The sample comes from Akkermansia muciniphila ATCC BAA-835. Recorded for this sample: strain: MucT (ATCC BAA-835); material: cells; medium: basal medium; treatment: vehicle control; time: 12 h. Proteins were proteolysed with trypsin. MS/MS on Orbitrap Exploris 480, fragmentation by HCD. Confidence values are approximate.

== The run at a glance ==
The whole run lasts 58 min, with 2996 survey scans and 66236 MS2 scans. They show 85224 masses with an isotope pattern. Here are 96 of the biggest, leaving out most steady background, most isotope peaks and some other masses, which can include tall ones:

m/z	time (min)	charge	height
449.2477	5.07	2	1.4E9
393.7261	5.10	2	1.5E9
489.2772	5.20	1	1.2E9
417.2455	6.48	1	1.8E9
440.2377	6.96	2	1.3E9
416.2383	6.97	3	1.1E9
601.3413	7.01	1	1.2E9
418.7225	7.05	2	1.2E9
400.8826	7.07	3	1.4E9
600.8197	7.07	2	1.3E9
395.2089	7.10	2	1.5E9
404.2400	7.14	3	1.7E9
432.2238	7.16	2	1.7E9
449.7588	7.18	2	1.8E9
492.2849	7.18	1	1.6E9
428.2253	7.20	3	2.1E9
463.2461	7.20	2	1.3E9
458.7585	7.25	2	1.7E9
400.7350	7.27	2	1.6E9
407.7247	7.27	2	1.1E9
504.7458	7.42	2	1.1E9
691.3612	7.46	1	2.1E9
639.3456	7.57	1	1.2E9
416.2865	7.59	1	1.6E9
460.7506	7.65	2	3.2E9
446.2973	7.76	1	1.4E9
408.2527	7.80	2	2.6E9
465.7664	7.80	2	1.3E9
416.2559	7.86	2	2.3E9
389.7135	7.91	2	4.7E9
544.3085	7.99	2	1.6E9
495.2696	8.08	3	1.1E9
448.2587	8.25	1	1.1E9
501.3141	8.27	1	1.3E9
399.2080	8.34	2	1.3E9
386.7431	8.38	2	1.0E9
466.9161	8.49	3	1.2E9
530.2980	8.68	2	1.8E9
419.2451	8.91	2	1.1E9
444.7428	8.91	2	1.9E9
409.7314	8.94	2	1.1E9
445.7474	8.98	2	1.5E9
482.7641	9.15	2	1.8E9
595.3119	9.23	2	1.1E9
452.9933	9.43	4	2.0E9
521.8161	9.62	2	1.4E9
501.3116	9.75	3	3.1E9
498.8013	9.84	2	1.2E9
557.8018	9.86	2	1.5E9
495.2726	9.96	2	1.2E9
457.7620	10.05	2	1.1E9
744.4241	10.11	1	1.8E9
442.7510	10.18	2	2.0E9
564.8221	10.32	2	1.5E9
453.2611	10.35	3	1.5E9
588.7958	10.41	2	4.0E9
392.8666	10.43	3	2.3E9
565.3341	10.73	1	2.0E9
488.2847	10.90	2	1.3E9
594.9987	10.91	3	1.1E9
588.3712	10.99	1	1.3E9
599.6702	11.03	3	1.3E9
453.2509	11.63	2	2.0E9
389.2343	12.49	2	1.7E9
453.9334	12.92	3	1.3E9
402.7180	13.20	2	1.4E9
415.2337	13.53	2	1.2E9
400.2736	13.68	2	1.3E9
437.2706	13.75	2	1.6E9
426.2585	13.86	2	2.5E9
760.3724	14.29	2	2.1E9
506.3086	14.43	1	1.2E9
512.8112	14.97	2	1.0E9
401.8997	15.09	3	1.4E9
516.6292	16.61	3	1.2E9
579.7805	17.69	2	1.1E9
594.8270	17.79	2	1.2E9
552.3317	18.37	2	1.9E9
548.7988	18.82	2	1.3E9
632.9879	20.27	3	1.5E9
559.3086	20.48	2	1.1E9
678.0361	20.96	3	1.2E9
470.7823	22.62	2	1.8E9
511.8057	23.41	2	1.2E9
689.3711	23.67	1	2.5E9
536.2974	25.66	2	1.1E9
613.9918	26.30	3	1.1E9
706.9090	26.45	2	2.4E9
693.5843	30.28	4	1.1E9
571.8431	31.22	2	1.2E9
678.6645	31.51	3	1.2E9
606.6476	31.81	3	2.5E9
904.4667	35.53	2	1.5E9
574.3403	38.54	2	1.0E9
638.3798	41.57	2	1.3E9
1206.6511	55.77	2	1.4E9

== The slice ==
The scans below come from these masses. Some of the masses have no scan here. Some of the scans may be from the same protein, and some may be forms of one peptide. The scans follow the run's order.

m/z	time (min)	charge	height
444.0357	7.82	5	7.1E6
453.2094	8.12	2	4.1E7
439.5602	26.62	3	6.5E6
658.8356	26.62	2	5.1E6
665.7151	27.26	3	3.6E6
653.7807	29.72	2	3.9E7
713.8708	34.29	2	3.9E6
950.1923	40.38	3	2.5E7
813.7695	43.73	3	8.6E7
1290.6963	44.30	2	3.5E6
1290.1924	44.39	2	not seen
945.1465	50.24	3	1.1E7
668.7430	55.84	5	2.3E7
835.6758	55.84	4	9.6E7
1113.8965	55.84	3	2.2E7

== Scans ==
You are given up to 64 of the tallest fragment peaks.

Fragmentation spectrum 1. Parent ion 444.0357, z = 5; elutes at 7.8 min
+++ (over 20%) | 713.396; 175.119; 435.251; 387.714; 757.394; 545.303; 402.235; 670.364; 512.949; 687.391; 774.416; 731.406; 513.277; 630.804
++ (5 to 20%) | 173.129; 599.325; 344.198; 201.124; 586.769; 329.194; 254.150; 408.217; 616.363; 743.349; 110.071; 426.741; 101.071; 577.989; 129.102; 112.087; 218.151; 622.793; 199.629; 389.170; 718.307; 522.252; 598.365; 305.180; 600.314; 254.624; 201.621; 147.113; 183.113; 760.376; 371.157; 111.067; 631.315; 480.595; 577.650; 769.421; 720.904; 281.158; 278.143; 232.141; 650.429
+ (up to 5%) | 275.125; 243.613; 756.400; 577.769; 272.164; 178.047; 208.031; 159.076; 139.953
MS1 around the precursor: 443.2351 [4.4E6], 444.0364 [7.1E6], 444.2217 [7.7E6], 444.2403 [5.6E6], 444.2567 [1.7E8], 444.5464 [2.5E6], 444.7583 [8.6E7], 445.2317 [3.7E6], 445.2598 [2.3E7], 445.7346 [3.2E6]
Peak labels: nothing assigned
Interpretation: unknown

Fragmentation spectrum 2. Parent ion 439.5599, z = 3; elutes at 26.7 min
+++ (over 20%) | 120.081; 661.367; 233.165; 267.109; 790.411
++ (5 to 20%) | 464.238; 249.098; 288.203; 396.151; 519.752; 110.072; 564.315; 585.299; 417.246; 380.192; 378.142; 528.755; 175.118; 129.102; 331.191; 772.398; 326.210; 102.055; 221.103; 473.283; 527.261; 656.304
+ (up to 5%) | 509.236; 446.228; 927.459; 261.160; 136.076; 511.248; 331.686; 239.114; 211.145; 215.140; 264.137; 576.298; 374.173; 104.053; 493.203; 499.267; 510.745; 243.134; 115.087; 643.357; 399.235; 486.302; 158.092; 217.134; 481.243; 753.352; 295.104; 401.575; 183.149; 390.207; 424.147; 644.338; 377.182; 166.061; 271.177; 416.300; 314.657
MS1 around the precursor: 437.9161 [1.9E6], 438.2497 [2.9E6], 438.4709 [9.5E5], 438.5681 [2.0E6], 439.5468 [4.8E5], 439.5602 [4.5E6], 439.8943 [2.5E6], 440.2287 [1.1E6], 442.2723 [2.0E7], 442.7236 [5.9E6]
Peak labels:
102.055 → E immonium
110.072 → H immonium
120.081 → F immonium
158.092 → y1-17
175.118 → y1
215.140 → int. IE-28
233.165 → a2
239.114 → int. EH-28
243.134 → int. IE
249.098 → int. EH-18
261.160 → b2
264.137 → b4^2+
267.109 → int. EH
271.177 → y2-17
288.203 → y2
331.191 → y5^2+
374.173 → int. EPF
377.182 → b6^2+
378.142 → int. EHE-18
380.192 → int. IEH
390.207 → b3
396.151 → int. EHE
399.235 → y3-18
417.246 → y3
464.238 → y7^2+
493.203 → int. EHEP
499.267 → a4
509.236 → int. IEHE
519.752 → y8-18^2+
527.261 → b4
528.755 → y8^2+
564.315 → y4
576.298 → y9-18^2+
585.299 → y9^2+
643.357 → y5-18
644.338 → y5-17
656.304 → b5
661.367 → y5
753.352 → b6
772.398 → y6-18
790.411 → y6
927.459 → y7
Interpretation: FIEHEPFELR
Conf.: 0.99
Protein: Glycosyl transferase family 2 (Amuc_0943, B2UQP0)

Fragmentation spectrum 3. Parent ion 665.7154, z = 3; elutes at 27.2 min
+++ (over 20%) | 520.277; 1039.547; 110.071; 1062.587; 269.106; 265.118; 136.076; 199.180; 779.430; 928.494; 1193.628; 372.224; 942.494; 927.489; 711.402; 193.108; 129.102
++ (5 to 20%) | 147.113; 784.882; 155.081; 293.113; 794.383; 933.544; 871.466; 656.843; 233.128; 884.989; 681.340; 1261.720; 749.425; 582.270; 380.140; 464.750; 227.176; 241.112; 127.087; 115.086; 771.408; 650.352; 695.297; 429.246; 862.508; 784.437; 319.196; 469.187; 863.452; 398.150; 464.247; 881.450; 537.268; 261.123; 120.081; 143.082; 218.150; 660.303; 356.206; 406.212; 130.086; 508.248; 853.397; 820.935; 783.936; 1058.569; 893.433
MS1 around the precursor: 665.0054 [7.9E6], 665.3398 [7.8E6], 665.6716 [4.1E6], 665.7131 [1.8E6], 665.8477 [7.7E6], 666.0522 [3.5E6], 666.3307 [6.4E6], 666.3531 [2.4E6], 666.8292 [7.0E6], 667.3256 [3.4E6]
Peak labels:
110.071 → H immonium
129.102 → y1-18
130.086 → y1-17
147.113 → y1
199.180 → a2
227.176 → b2
356.206 → y7^2+
372.224 → y4
711.402 → y7
783.936 → y16^2+
784.437 → y16^2+ isotope
884.989 → y18^2+
1261.720 → y13
Interpretation: IITTPAHPATPALPEIPAGK
Conf.: 0.90
Protein: Vitamin B12-dependent ribonucleotide reductase (Amuc_1970, B2UNR7)

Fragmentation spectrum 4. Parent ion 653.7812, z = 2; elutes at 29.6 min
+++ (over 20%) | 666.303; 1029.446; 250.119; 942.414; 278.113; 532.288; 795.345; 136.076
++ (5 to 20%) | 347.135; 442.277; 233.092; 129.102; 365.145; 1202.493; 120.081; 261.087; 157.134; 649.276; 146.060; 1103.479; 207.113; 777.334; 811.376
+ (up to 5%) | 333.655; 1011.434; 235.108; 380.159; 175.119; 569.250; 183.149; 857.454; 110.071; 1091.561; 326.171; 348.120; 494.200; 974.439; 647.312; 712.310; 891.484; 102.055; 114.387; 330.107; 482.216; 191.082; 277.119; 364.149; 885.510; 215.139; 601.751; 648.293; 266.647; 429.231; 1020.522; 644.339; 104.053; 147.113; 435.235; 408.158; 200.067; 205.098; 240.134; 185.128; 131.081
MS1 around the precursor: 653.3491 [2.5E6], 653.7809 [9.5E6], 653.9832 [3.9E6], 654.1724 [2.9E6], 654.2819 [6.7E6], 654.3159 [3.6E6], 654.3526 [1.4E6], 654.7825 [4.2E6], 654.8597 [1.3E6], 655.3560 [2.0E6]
Peak labels:
102.055 → E immonium
120.081 → F immonium
136.076 → Y immonium
175.119 → y1
205.098 → int. GF
207.113 → int. SF-28
235.108 → int. SF
250.119 → a2
261.087 → b2-17
277.119 → int. FE
278.113 → b2
333.655 → y6^2+
347.135 → b3-18
348.120 → b3-17
364.149 → int. SFE
365.145 → b3
482.216 → y4
494.200 → b4-18
569.250 → y5
648.293 → y6-18
649.276 → y6-17
666.303 → y6
777.334 → y7-18
795.345 → y7
942.414 → y8
Interpretation: NYSFEPSGFCR
Conf.: 0.99
Protein: Vitamin B12-dependent ribonucleotide reductase (Amuc_1970, B2UNR7)

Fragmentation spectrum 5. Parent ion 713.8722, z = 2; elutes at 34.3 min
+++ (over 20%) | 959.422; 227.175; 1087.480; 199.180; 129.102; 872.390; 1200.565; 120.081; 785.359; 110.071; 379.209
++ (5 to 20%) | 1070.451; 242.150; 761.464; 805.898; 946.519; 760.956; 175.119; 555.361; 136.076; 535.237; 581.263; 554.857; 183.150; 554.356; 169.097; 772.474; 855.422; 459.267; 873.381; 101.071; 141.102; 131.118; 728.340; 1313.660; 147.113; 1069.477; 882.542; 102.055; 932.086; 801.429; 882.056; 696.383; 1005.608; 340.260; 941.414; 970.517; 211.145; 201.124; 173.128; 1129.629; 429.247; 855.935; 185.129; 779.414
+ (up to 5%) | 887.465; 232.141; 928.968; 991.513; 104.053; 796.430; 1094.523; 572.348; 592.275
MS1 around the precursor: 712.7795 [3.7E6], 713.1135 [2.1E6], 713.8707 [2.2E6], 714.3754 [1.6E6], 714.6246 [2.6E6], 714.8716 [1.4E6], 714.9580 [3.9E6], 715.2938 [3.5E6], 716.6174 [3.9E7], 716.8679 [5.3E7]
Peak labels:
101.071 → Q immonium
120.081 → F immonium
175.119 → y1
199.180 → a2
227.175 → b2
232.141 → y2
242.150 → int. LQ
340.260 → b3
379.209 → y3
535.237 → y10-18^2+
581.263 → y5
592.275 → y11-17^2+
728.340 → y6
785.359 → y7
872.390 → y8
941.414 → y9-18
959.422 → y9
1069.477 → y10-18
1070.451 → y10-17
1087.480 → y10
1200.565 → y11
1313.660 → y12
Interpretation: LLLQSSGFSDFGR
Conf.: 0.99
Protein: Glycosyl transferase family 2 (Amuc_0943, B2UQP0)

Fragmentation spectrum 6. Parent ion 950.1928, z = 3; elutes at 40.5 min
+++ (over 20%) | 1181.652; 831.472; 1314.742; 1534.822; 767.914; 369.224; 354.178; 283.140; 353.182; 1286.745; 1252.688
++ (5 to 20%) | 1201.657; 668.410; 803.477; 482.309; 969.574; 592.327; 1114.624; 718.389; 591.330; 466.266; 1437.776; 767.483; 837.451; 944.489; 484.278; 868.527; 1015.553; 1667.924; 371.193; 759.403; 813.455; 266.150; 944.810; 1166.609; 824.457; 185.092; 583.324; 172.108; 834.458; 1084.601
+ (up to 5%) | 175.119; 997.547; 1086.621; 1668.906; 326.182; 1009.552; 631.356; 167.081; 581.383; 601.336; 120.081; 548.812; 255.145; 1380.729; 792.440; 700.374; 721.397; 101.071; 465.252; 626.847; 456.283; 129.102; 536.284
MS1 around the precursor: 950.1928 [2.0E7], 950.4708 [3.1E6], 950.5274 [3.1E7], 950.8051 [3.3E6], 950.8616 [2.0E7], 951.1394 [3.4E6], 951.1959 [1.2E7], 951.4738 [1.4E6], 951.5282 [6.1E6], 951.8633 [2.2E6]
Peak labels:
101.071 → Q immonium
120.081 → F immonium
167.081 → int. PS-18
175.119 → y1
185.092 → int. PS
255.145 → y2-17
283.140 → int. PGQ
354.178 → int. PGQA
369.224 → y3
371.193 → int. PSVS
482.309 → y4
484.278 → int. PSVSL
548.812 → b10-18^2+
581.383 → y5
591.330 → y11^2+
592.327 → b11-18^2+
601.336 → b11^2+
626.847 → y12^2+
631.356 → b5
668.410 → y6
700.374 → b6-18
718.389 → b6
759.403 → y15-17^2+
767.483 → y7
767.914 → y15^2+
803.477 → a7
813.455 → b7-18
824.457 → y16^2+
831.472 → b7
834.458 → b16^2+
868.527 → y8
969.574 → y9
997.547 → b9-18
1009.552 → y20^2+
1015.553 → b9
1084.601 → y10
1114.624 → b10
1181.652 → y11
1201.657 → b11
1252.688 → y12
1286.745 → a12
1314.742 → b12
1437.776 → y14
1534.822 → y15
1667.924 → b16
Interpretation: LRDVFSIPSVSLPGQAPDTTVSVLPPR
Conf.: 0.99
Protein: Vitamin B12-dependent ribonucleotide reductase (Amuc_1970, B2UNR7)

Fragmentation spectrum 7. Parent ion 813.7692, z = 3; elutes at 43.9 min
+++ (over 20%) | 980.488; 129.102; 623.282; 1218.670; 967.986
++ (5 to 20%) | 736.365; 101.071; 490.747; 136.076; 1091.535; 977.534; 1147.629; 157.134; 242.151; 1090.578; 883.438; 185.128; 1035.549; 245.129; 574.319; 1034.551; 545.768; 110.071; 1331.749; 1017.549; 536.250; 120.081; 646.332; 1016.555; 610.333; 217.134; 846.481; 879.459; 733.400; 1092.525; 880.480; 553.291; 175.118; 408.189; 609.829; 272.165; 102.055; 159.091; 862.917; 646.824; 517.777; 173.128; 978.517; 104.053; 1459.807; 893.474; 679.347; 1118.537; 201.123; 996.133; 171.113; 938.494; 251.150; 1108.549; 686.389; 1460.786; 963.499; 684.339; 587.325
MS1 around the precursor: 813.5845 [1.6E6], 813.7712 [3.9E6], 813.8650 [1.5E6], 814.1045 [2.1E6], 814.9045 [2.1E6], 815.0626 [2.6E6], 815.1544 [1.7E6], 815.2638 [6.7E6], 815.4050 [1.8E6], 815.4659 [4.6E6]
Peak labels:
101.071 → Q immonium
104.053 → M immonium
110.071 → H immonium
120.081 → F immonium
129.102 → y1-18
157.134 → a2
171.113 → int. LG
173.128 → int. IS-28
185.128 → b2
201.123 → int. IS
217.134 → int. PF-28
242.151 → int. LQ
245.129 → int. PF
408.189 → y3
490.747 → y9^2+
536.250 → y5
545.768 → y10-18^2+
574.319 → b12^2+
623.282 → y6
733.400 → b8
736.365 → y7
846.481 → b9
883.438 → y8
963.499 → y18-17^2+
977.534 → b10
980.488 → y9
1016.555 → b21^2+
1108.549 → y10
1147.629 → b12
1218.670 → b13
1331.749 → b14
1459.807 → b15
Interpretation: AISPAGHVLMLGALQPFISGAC[Propionamide]SK
Conf.: 0.70
Protein: Vitamin B12-dependent ribonucleotide reductase (Amuc_1970, B2UNR7), if the peptide is right

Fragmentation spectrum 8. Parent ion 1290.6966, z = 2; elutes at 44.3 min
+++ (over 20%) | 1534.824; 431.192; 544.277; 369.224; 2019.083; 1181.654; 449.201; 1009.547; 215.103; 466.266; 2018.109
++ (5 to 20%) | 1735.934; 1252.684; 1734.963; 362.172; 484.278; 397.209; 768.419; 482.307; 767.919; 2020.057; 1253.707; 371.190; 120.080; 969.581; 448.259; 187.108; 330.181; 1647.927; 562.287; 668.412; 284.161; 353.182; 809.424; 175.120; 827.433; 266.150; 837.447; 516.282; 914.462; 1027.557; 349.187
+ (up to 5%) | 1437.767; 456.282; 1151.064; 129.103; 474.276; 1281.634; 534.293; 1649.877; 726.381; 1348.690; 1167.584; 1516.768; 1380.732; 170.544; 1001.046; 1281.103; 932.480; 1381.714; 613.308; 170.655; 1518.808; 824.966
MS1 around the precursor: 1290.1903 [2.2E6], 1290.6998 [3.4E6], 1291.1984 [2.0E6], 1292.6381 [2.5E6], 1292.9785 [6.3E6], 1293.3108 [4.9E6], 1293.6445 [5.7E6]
Peak labels:
120.080 → F immonium
175.120 → y1
187.108 → a2
215.103 → b2
266.150 → int. PSV-18
284.161 → int. PSV
362.172 → b3
369.224 → y3
431.192 → b4-18
449.201 → b4
482.307 → y4
484.278 → int. PSVSL
534.293 → a5
544.277 → b5-18
562.287 → b5
668.412 → y6
767.919 → y15^2+
768.419 → y15^2+ isotope
827.433 → b8-18
914.462 → b9-18
932.480 → b9
969.581 → y9
1001.046 → y20-17^2+
1009.547 → y20^2+
1027.557 → b10-18
1181.654 → y11
1252.684 → y12
1380.732 → y13
1381.714 → b14-17
1437.767 → y14
1534.824 → y15
1647.927 → y16
1734.963 → y17
2018.109 → y20
Interpretation: DVFSIPSVSLPGQAPDTTVSVLPPR at M+1
Conf.: 0.99
Protein: Vitamin B12-dependent ribonucleotide reductase (Amuc_1970, B2UNR7)

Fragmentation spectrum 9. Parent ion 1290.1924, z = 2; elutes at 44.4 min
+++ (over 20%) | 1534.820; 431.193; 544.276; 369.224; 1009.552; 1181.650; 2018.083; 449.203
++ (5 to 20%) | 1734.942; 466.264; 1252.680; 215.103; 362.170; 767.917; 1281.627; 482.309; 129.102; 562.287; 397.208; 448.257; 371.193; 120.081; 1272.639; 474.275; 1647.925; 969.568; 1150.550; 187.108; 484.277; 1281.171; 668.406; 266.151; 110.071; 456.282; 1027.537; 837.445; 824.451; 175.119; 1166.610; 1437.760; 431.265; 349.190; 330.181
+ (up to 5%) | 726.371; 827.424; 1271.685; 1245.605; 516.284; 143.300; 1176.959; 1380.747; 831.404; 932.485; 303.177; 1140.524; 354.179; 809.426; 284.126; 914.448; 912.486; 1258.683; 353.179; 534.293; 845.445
Compared with scan 6, this peptide measures about 269.19 Da lighter. The peaks in common include that scan's y9, y11, y12, y14, y15, y15^2+, y16^2+ and y20^2+. Shifted by that mass: scan 6's b5 to 362.170 (b3 here), b6 to 449.203 (b4 here), b7 to 562.287 (b5 here), b10 to 845.445 (b8 here), b11 to 932.485 (b9 here).
Peak labels:
120.081 → F immonium
175.119 → y1
187.108 → a2
215.103 → b2
284.126 → int. APD
354.179 → int. PGQA
362.170 → b3
369.224 → y3
371.193 → int. PSVS
431.193 → b4-18
449.203 → b4
482.309 → y4
484.277 → int. PSVSL
534.293 → a5
544.276 → b5-18
562.287 → b5
668.406 → y6
767.917 → y15^2+
824.451 → y16^2+
827.424 → b8-18
845.445 → b8
914.448 → b9-18
932.485 → b9
969.568 → y9
1009.552 → y20^2+
1027.537 → b10-18
1181.650 → y11
1252.680 → y12
1281.171 → prec-18^2+
1380.747 → y13
1437.760 → y14
1534.820 → y15
1647.925 → y16
1734.942 → y17
2018.083 → y20
Interpretation: DVFSIPSVSLPGQAPDTTVSVLPPR
Conf.: 0.99
Protein: Vitamin B12-dependent ribonucleotide reductase (Amuc_1970, B2UNR7)

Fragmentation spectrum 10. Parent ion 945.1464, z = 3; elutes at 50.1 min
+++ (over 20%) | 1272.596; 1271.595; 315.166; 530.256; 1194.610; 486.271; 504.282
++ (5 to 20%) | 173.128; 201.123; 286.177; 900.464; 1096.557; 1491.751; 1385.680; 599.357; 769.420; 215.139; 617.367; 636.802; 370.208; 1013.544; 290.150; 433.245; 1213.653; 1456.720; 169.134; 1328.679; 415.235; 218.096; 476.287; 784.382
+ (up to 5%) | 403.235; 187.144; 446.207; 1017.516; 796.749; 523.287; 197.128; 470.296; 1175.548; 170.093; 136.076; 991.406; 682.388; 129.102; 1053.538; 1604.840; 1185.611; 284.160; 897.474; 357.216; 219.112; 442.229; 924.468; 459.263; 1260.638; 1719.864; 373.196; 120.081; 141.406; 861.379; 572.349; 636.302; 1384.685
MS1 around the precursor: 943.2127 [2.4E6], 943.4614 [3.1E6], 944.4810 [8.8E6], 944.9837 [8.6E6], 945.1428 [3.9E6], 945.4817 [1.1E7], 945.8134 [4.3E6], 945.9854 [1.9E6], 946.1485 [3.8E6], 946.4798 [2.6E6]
Peak labels:
129.102 → y1-18
136.076 → Y immonium
173.128 → a2
201.123 → b2
284.160 → int. PVS
286.177 → y3-17
315.166 → b3
442.229 → int. PVSAS
446.207 → b4
682.388 → y6
769.420 → y7
900.464 → y8
924.468 → y16^2+
1013.544 → y9
1017.516 → y18^2+
1096.557 → y20^2+
1185.611 → y22-18^2+
1194.610 → y22^2+
1213.653 → y11
1328.679 → y12
1491.751 → y13
1604.840 → y14
1719.864 → y15
Interpretation: TVNMPVSASVQDIYDSLIMSHELGVK
Conf.: 0.99
Protein: Vitamin B12-dependent ribonucleotide reductase (Amuc_1970, B2UNR7)
Probable second peptide in the scan: TLAFAIPALECIDPEER, charge 2, m/z 944.48; its peaks: b2 215.139, b4 433.245, b5 504.282, y4 530.256, b6 617.367, y7 861.379, y11 1271.595, y12 1384.685

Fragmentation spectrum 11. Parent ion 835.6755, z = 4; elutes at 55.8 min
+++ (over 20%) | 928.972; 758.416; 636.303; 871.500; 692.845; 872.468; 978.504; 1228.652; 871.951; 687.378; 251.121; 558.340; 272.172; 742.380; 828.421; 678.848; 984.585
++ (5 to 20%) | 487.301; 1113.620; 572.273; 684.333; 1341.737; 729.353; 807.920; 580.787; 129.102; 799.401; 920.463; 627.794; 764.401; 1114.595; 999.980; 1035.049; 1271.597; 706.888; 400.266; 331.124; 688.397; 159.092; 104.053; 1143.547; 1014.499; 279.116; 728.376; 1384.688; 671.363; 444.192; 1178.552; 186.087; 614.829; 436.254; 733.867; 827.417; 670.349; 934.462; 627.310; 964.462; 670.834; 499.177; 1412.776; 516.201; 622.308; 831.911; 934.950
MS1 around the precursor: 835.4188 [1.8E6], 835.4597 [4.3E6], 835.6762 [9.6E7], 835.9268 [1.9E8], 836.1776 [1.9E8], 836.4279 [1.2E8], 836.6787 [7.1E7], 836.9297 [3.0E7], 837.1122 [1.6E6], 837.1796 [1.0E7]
Peak labels:
104.053 → M immonium
159.092 → W immonium
186.087 → int. AN
251.121 → a2
272.172 → y2
279.116 → b2
331.124 → int. AGSD
400.266 → y3
436.254 → y8^2+
487.301 → y4
558.340 → y5
572.273 → b9^2+
614.829 → y11^2+
627.794 → b10-17^2+
636.303 → b10^2+
670.349 → y6-17
684.333 → b11-17^2+
687.378 → y6
692.845 → b11^2+
706.888 → y13^2+
729.353 → b6
733.867 → b12-17^2+
742.380 → b12^2+
758.416 → y7
764.401 → y14^2+
799.401 → b13^2+
807.920 → y15^2+
828.421 → b7
871.500 → y8
871.951 → y17^2+
920.463 → y18-17^2+
928.972 → y18^2+
964.462 → b17^2+
978.504 → y19^2+
984.585 → y9
999.980 → b18^2+
1014.499 → b8
1035.049 → y20^2+
1113.620 → y10
1143.547 → b9
1178.552 → b21^2+
1228.652 → y11
1271.597 → b10
1341.737 → y12
1384.688 → b11
1412.776 → y13
Interpretation: MFKANHVWEQLVNAGSDAIDEIIAEASKPR
Conf.: 0.99
Protein: Vitamin B12-dependent ribonucleotide reductase (Amuc_1970, B2UNR7)

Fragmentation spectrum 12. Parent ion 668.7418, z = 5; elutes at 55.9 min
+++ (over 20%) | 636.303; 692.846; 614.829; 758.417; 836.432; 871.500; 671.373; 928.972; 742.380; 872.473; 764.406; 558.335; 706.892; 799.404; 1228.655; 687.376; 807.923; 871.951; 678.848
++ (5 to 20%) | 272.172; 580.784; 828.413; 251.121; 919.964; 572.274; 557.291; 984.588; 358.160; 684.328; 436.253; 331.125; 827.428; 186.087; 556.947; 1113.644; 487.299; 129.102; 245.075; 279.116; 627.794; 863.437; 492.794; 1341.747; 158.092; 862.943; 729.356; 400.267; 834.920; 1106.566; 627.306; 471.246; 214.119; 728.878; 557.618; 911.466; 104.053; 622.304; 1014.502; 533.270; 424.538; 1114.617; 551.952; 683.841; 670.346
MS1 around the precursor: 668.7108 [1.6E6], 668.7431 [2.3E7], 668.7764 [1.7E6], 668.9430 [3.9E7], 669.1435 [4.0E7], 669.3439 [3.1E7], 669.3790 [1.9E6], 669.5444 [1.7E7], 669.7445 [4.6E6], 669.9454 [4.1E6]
The same neutral mass as scan 11, at another charge and at about the same time. Shared peaks include that scan's y11, y11^2+, y12, y13^2+, y14^2+, y15^2+, y17^2+ and y18^2+.
Peak labels:
104.053 → M immonium
158.092 → y1-17
186.087 → int. AN
214.119 → int. VN
245.075 → int. DE
251.121 → a2
272.172 → y2
279.116 → b2
331.125 → int. AGSD
358.160 → int. IDE
400.267 → y3
424.538 → b10^3+
436.253 → y8^2+
471.246 → int. IDEI
487.299 → y4
492.794 → y9^2+
533.270 → b13^3+
556.947 → b14^3+
558.335 → y5
572.274 → b9^2+
614.829 → y11^2+
627.794 → b10-17^2+
636.303 → b10^2+
670.346 → y6-17
671.373 → y12^2+
683.841 → b11-18^2+
684.328 → b11-17^2+
687.376 → y6
692.846 → b11^2+
706.892 → y13^2+
729.356 → b6
742.380 → b12^2+
758.417 → y7
764.406 → y14^2+
799.404 → b13^2+
807.923 → y15^2+
827.428 → y16-18^2+
828.413 → b7
834.920 → b14^2+
836.432 → y16^2+
862.943 → y17-18^2+
863.437 → b15^2+
871.500 → y8
871.951 → y17^2+
919.964 → y18-18^2+
928.972 → y18^2+
984.588 → y9
1014.502 → b8
1228.655 → y11
1341.747 → y12
Interpretation: MFKANHVWEQLVNAGSDAIDEIIAEASKPR
Conf.: 0.99
Protein: Vitamin B12-dependent ribonucleotide reductase (Amuc_1970, B2UNR7)

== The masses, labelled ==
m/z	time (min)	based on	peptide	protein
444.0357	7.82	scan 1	no label	-
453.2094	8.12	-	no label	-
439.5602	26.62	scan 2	FIEHEPFELR	Glycosyl transferase family 2 (B2UQP0)
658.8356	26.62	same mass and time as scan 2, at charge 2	FIEHEPFELR	Glycosyl transferase family 2 (B2UQP0)
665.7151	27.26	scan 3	IITTPAHPATPALPEIPAGK	Vitamin B12-dependent ribonucleotide reductase (B2UNR7)
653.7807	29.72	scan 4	NYSFEPSGFCR	Vitamin B12-dependent ribonucleotide reductase (B2UNR7)
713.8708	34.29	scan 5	LLLQSSGFSDFGR	Glycosyl transferase family 2 (B2UQP0)
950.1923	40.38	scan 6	LRDVFSIPSVSLPGQAPDTTVSVLPPR	Vitamin B12-dependent ribonucleotide reductase (B2UNR7)
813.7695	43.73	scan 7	AISPAGHVLMLGALQPFISGAC[Propionamide]SK (uncertain)	Vitamin B12-dependent ribonucleotide reductase (B2UNR7), if the peptide is right
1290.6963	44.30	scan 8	DVFSIPSVSLPGQAPDTTVSVLPPR at M+1	Vitamin B12-dependent ribonucleotide reductase (B2UNR7)
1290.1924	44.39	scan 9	DVFSIPSVSLPGQAPDTTVSVLPPR	Vitamin B12-dependent ribonucleotide reductase (B2UNR7)
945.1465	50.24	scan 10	TVNMPVSASVQDIYDSLIMSHELGVK	Vitamin B12-dependent ribonucleotide reductase (B2UNR7)
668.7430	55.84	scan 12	MFKANHVWEQLVNAGSDAIDEIIAEASKPR	Vitamin B12-dependent ribonucleotide reductase (B2UNR7)
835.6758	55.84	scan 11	MFKANHVWEQLVNAGSDAIDEIIAEASKPR	Vitamin B12-dependent ribonucleotide reductase (B2UNR7)
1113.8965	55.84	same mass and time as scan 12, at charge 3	MFKANHVWEQLVNAGSDAIDEIIAEASKPR	Vitamin B12-dependent ribonucleotide reductase (B2UNR7)

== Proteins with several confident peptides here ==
- Scans 2 and 5: 2 peptides of Glycosyl transferase family 2 (Amuc_0943, B2UQP0). These scans cover residues 240-249 and 291-303 of its 351 residues.
- Scans 3, 4, 6, 8, 9, 10, 11 and 12: 6 peptides of Vitamin B12-dependent ribonucleotide reductase (Amuc_1970, B2UNR7). These scans cover residues 886-911, 935-964, 1043-1053 and 1092-1138 of its 1180 residues. Scan 7 may belong here too.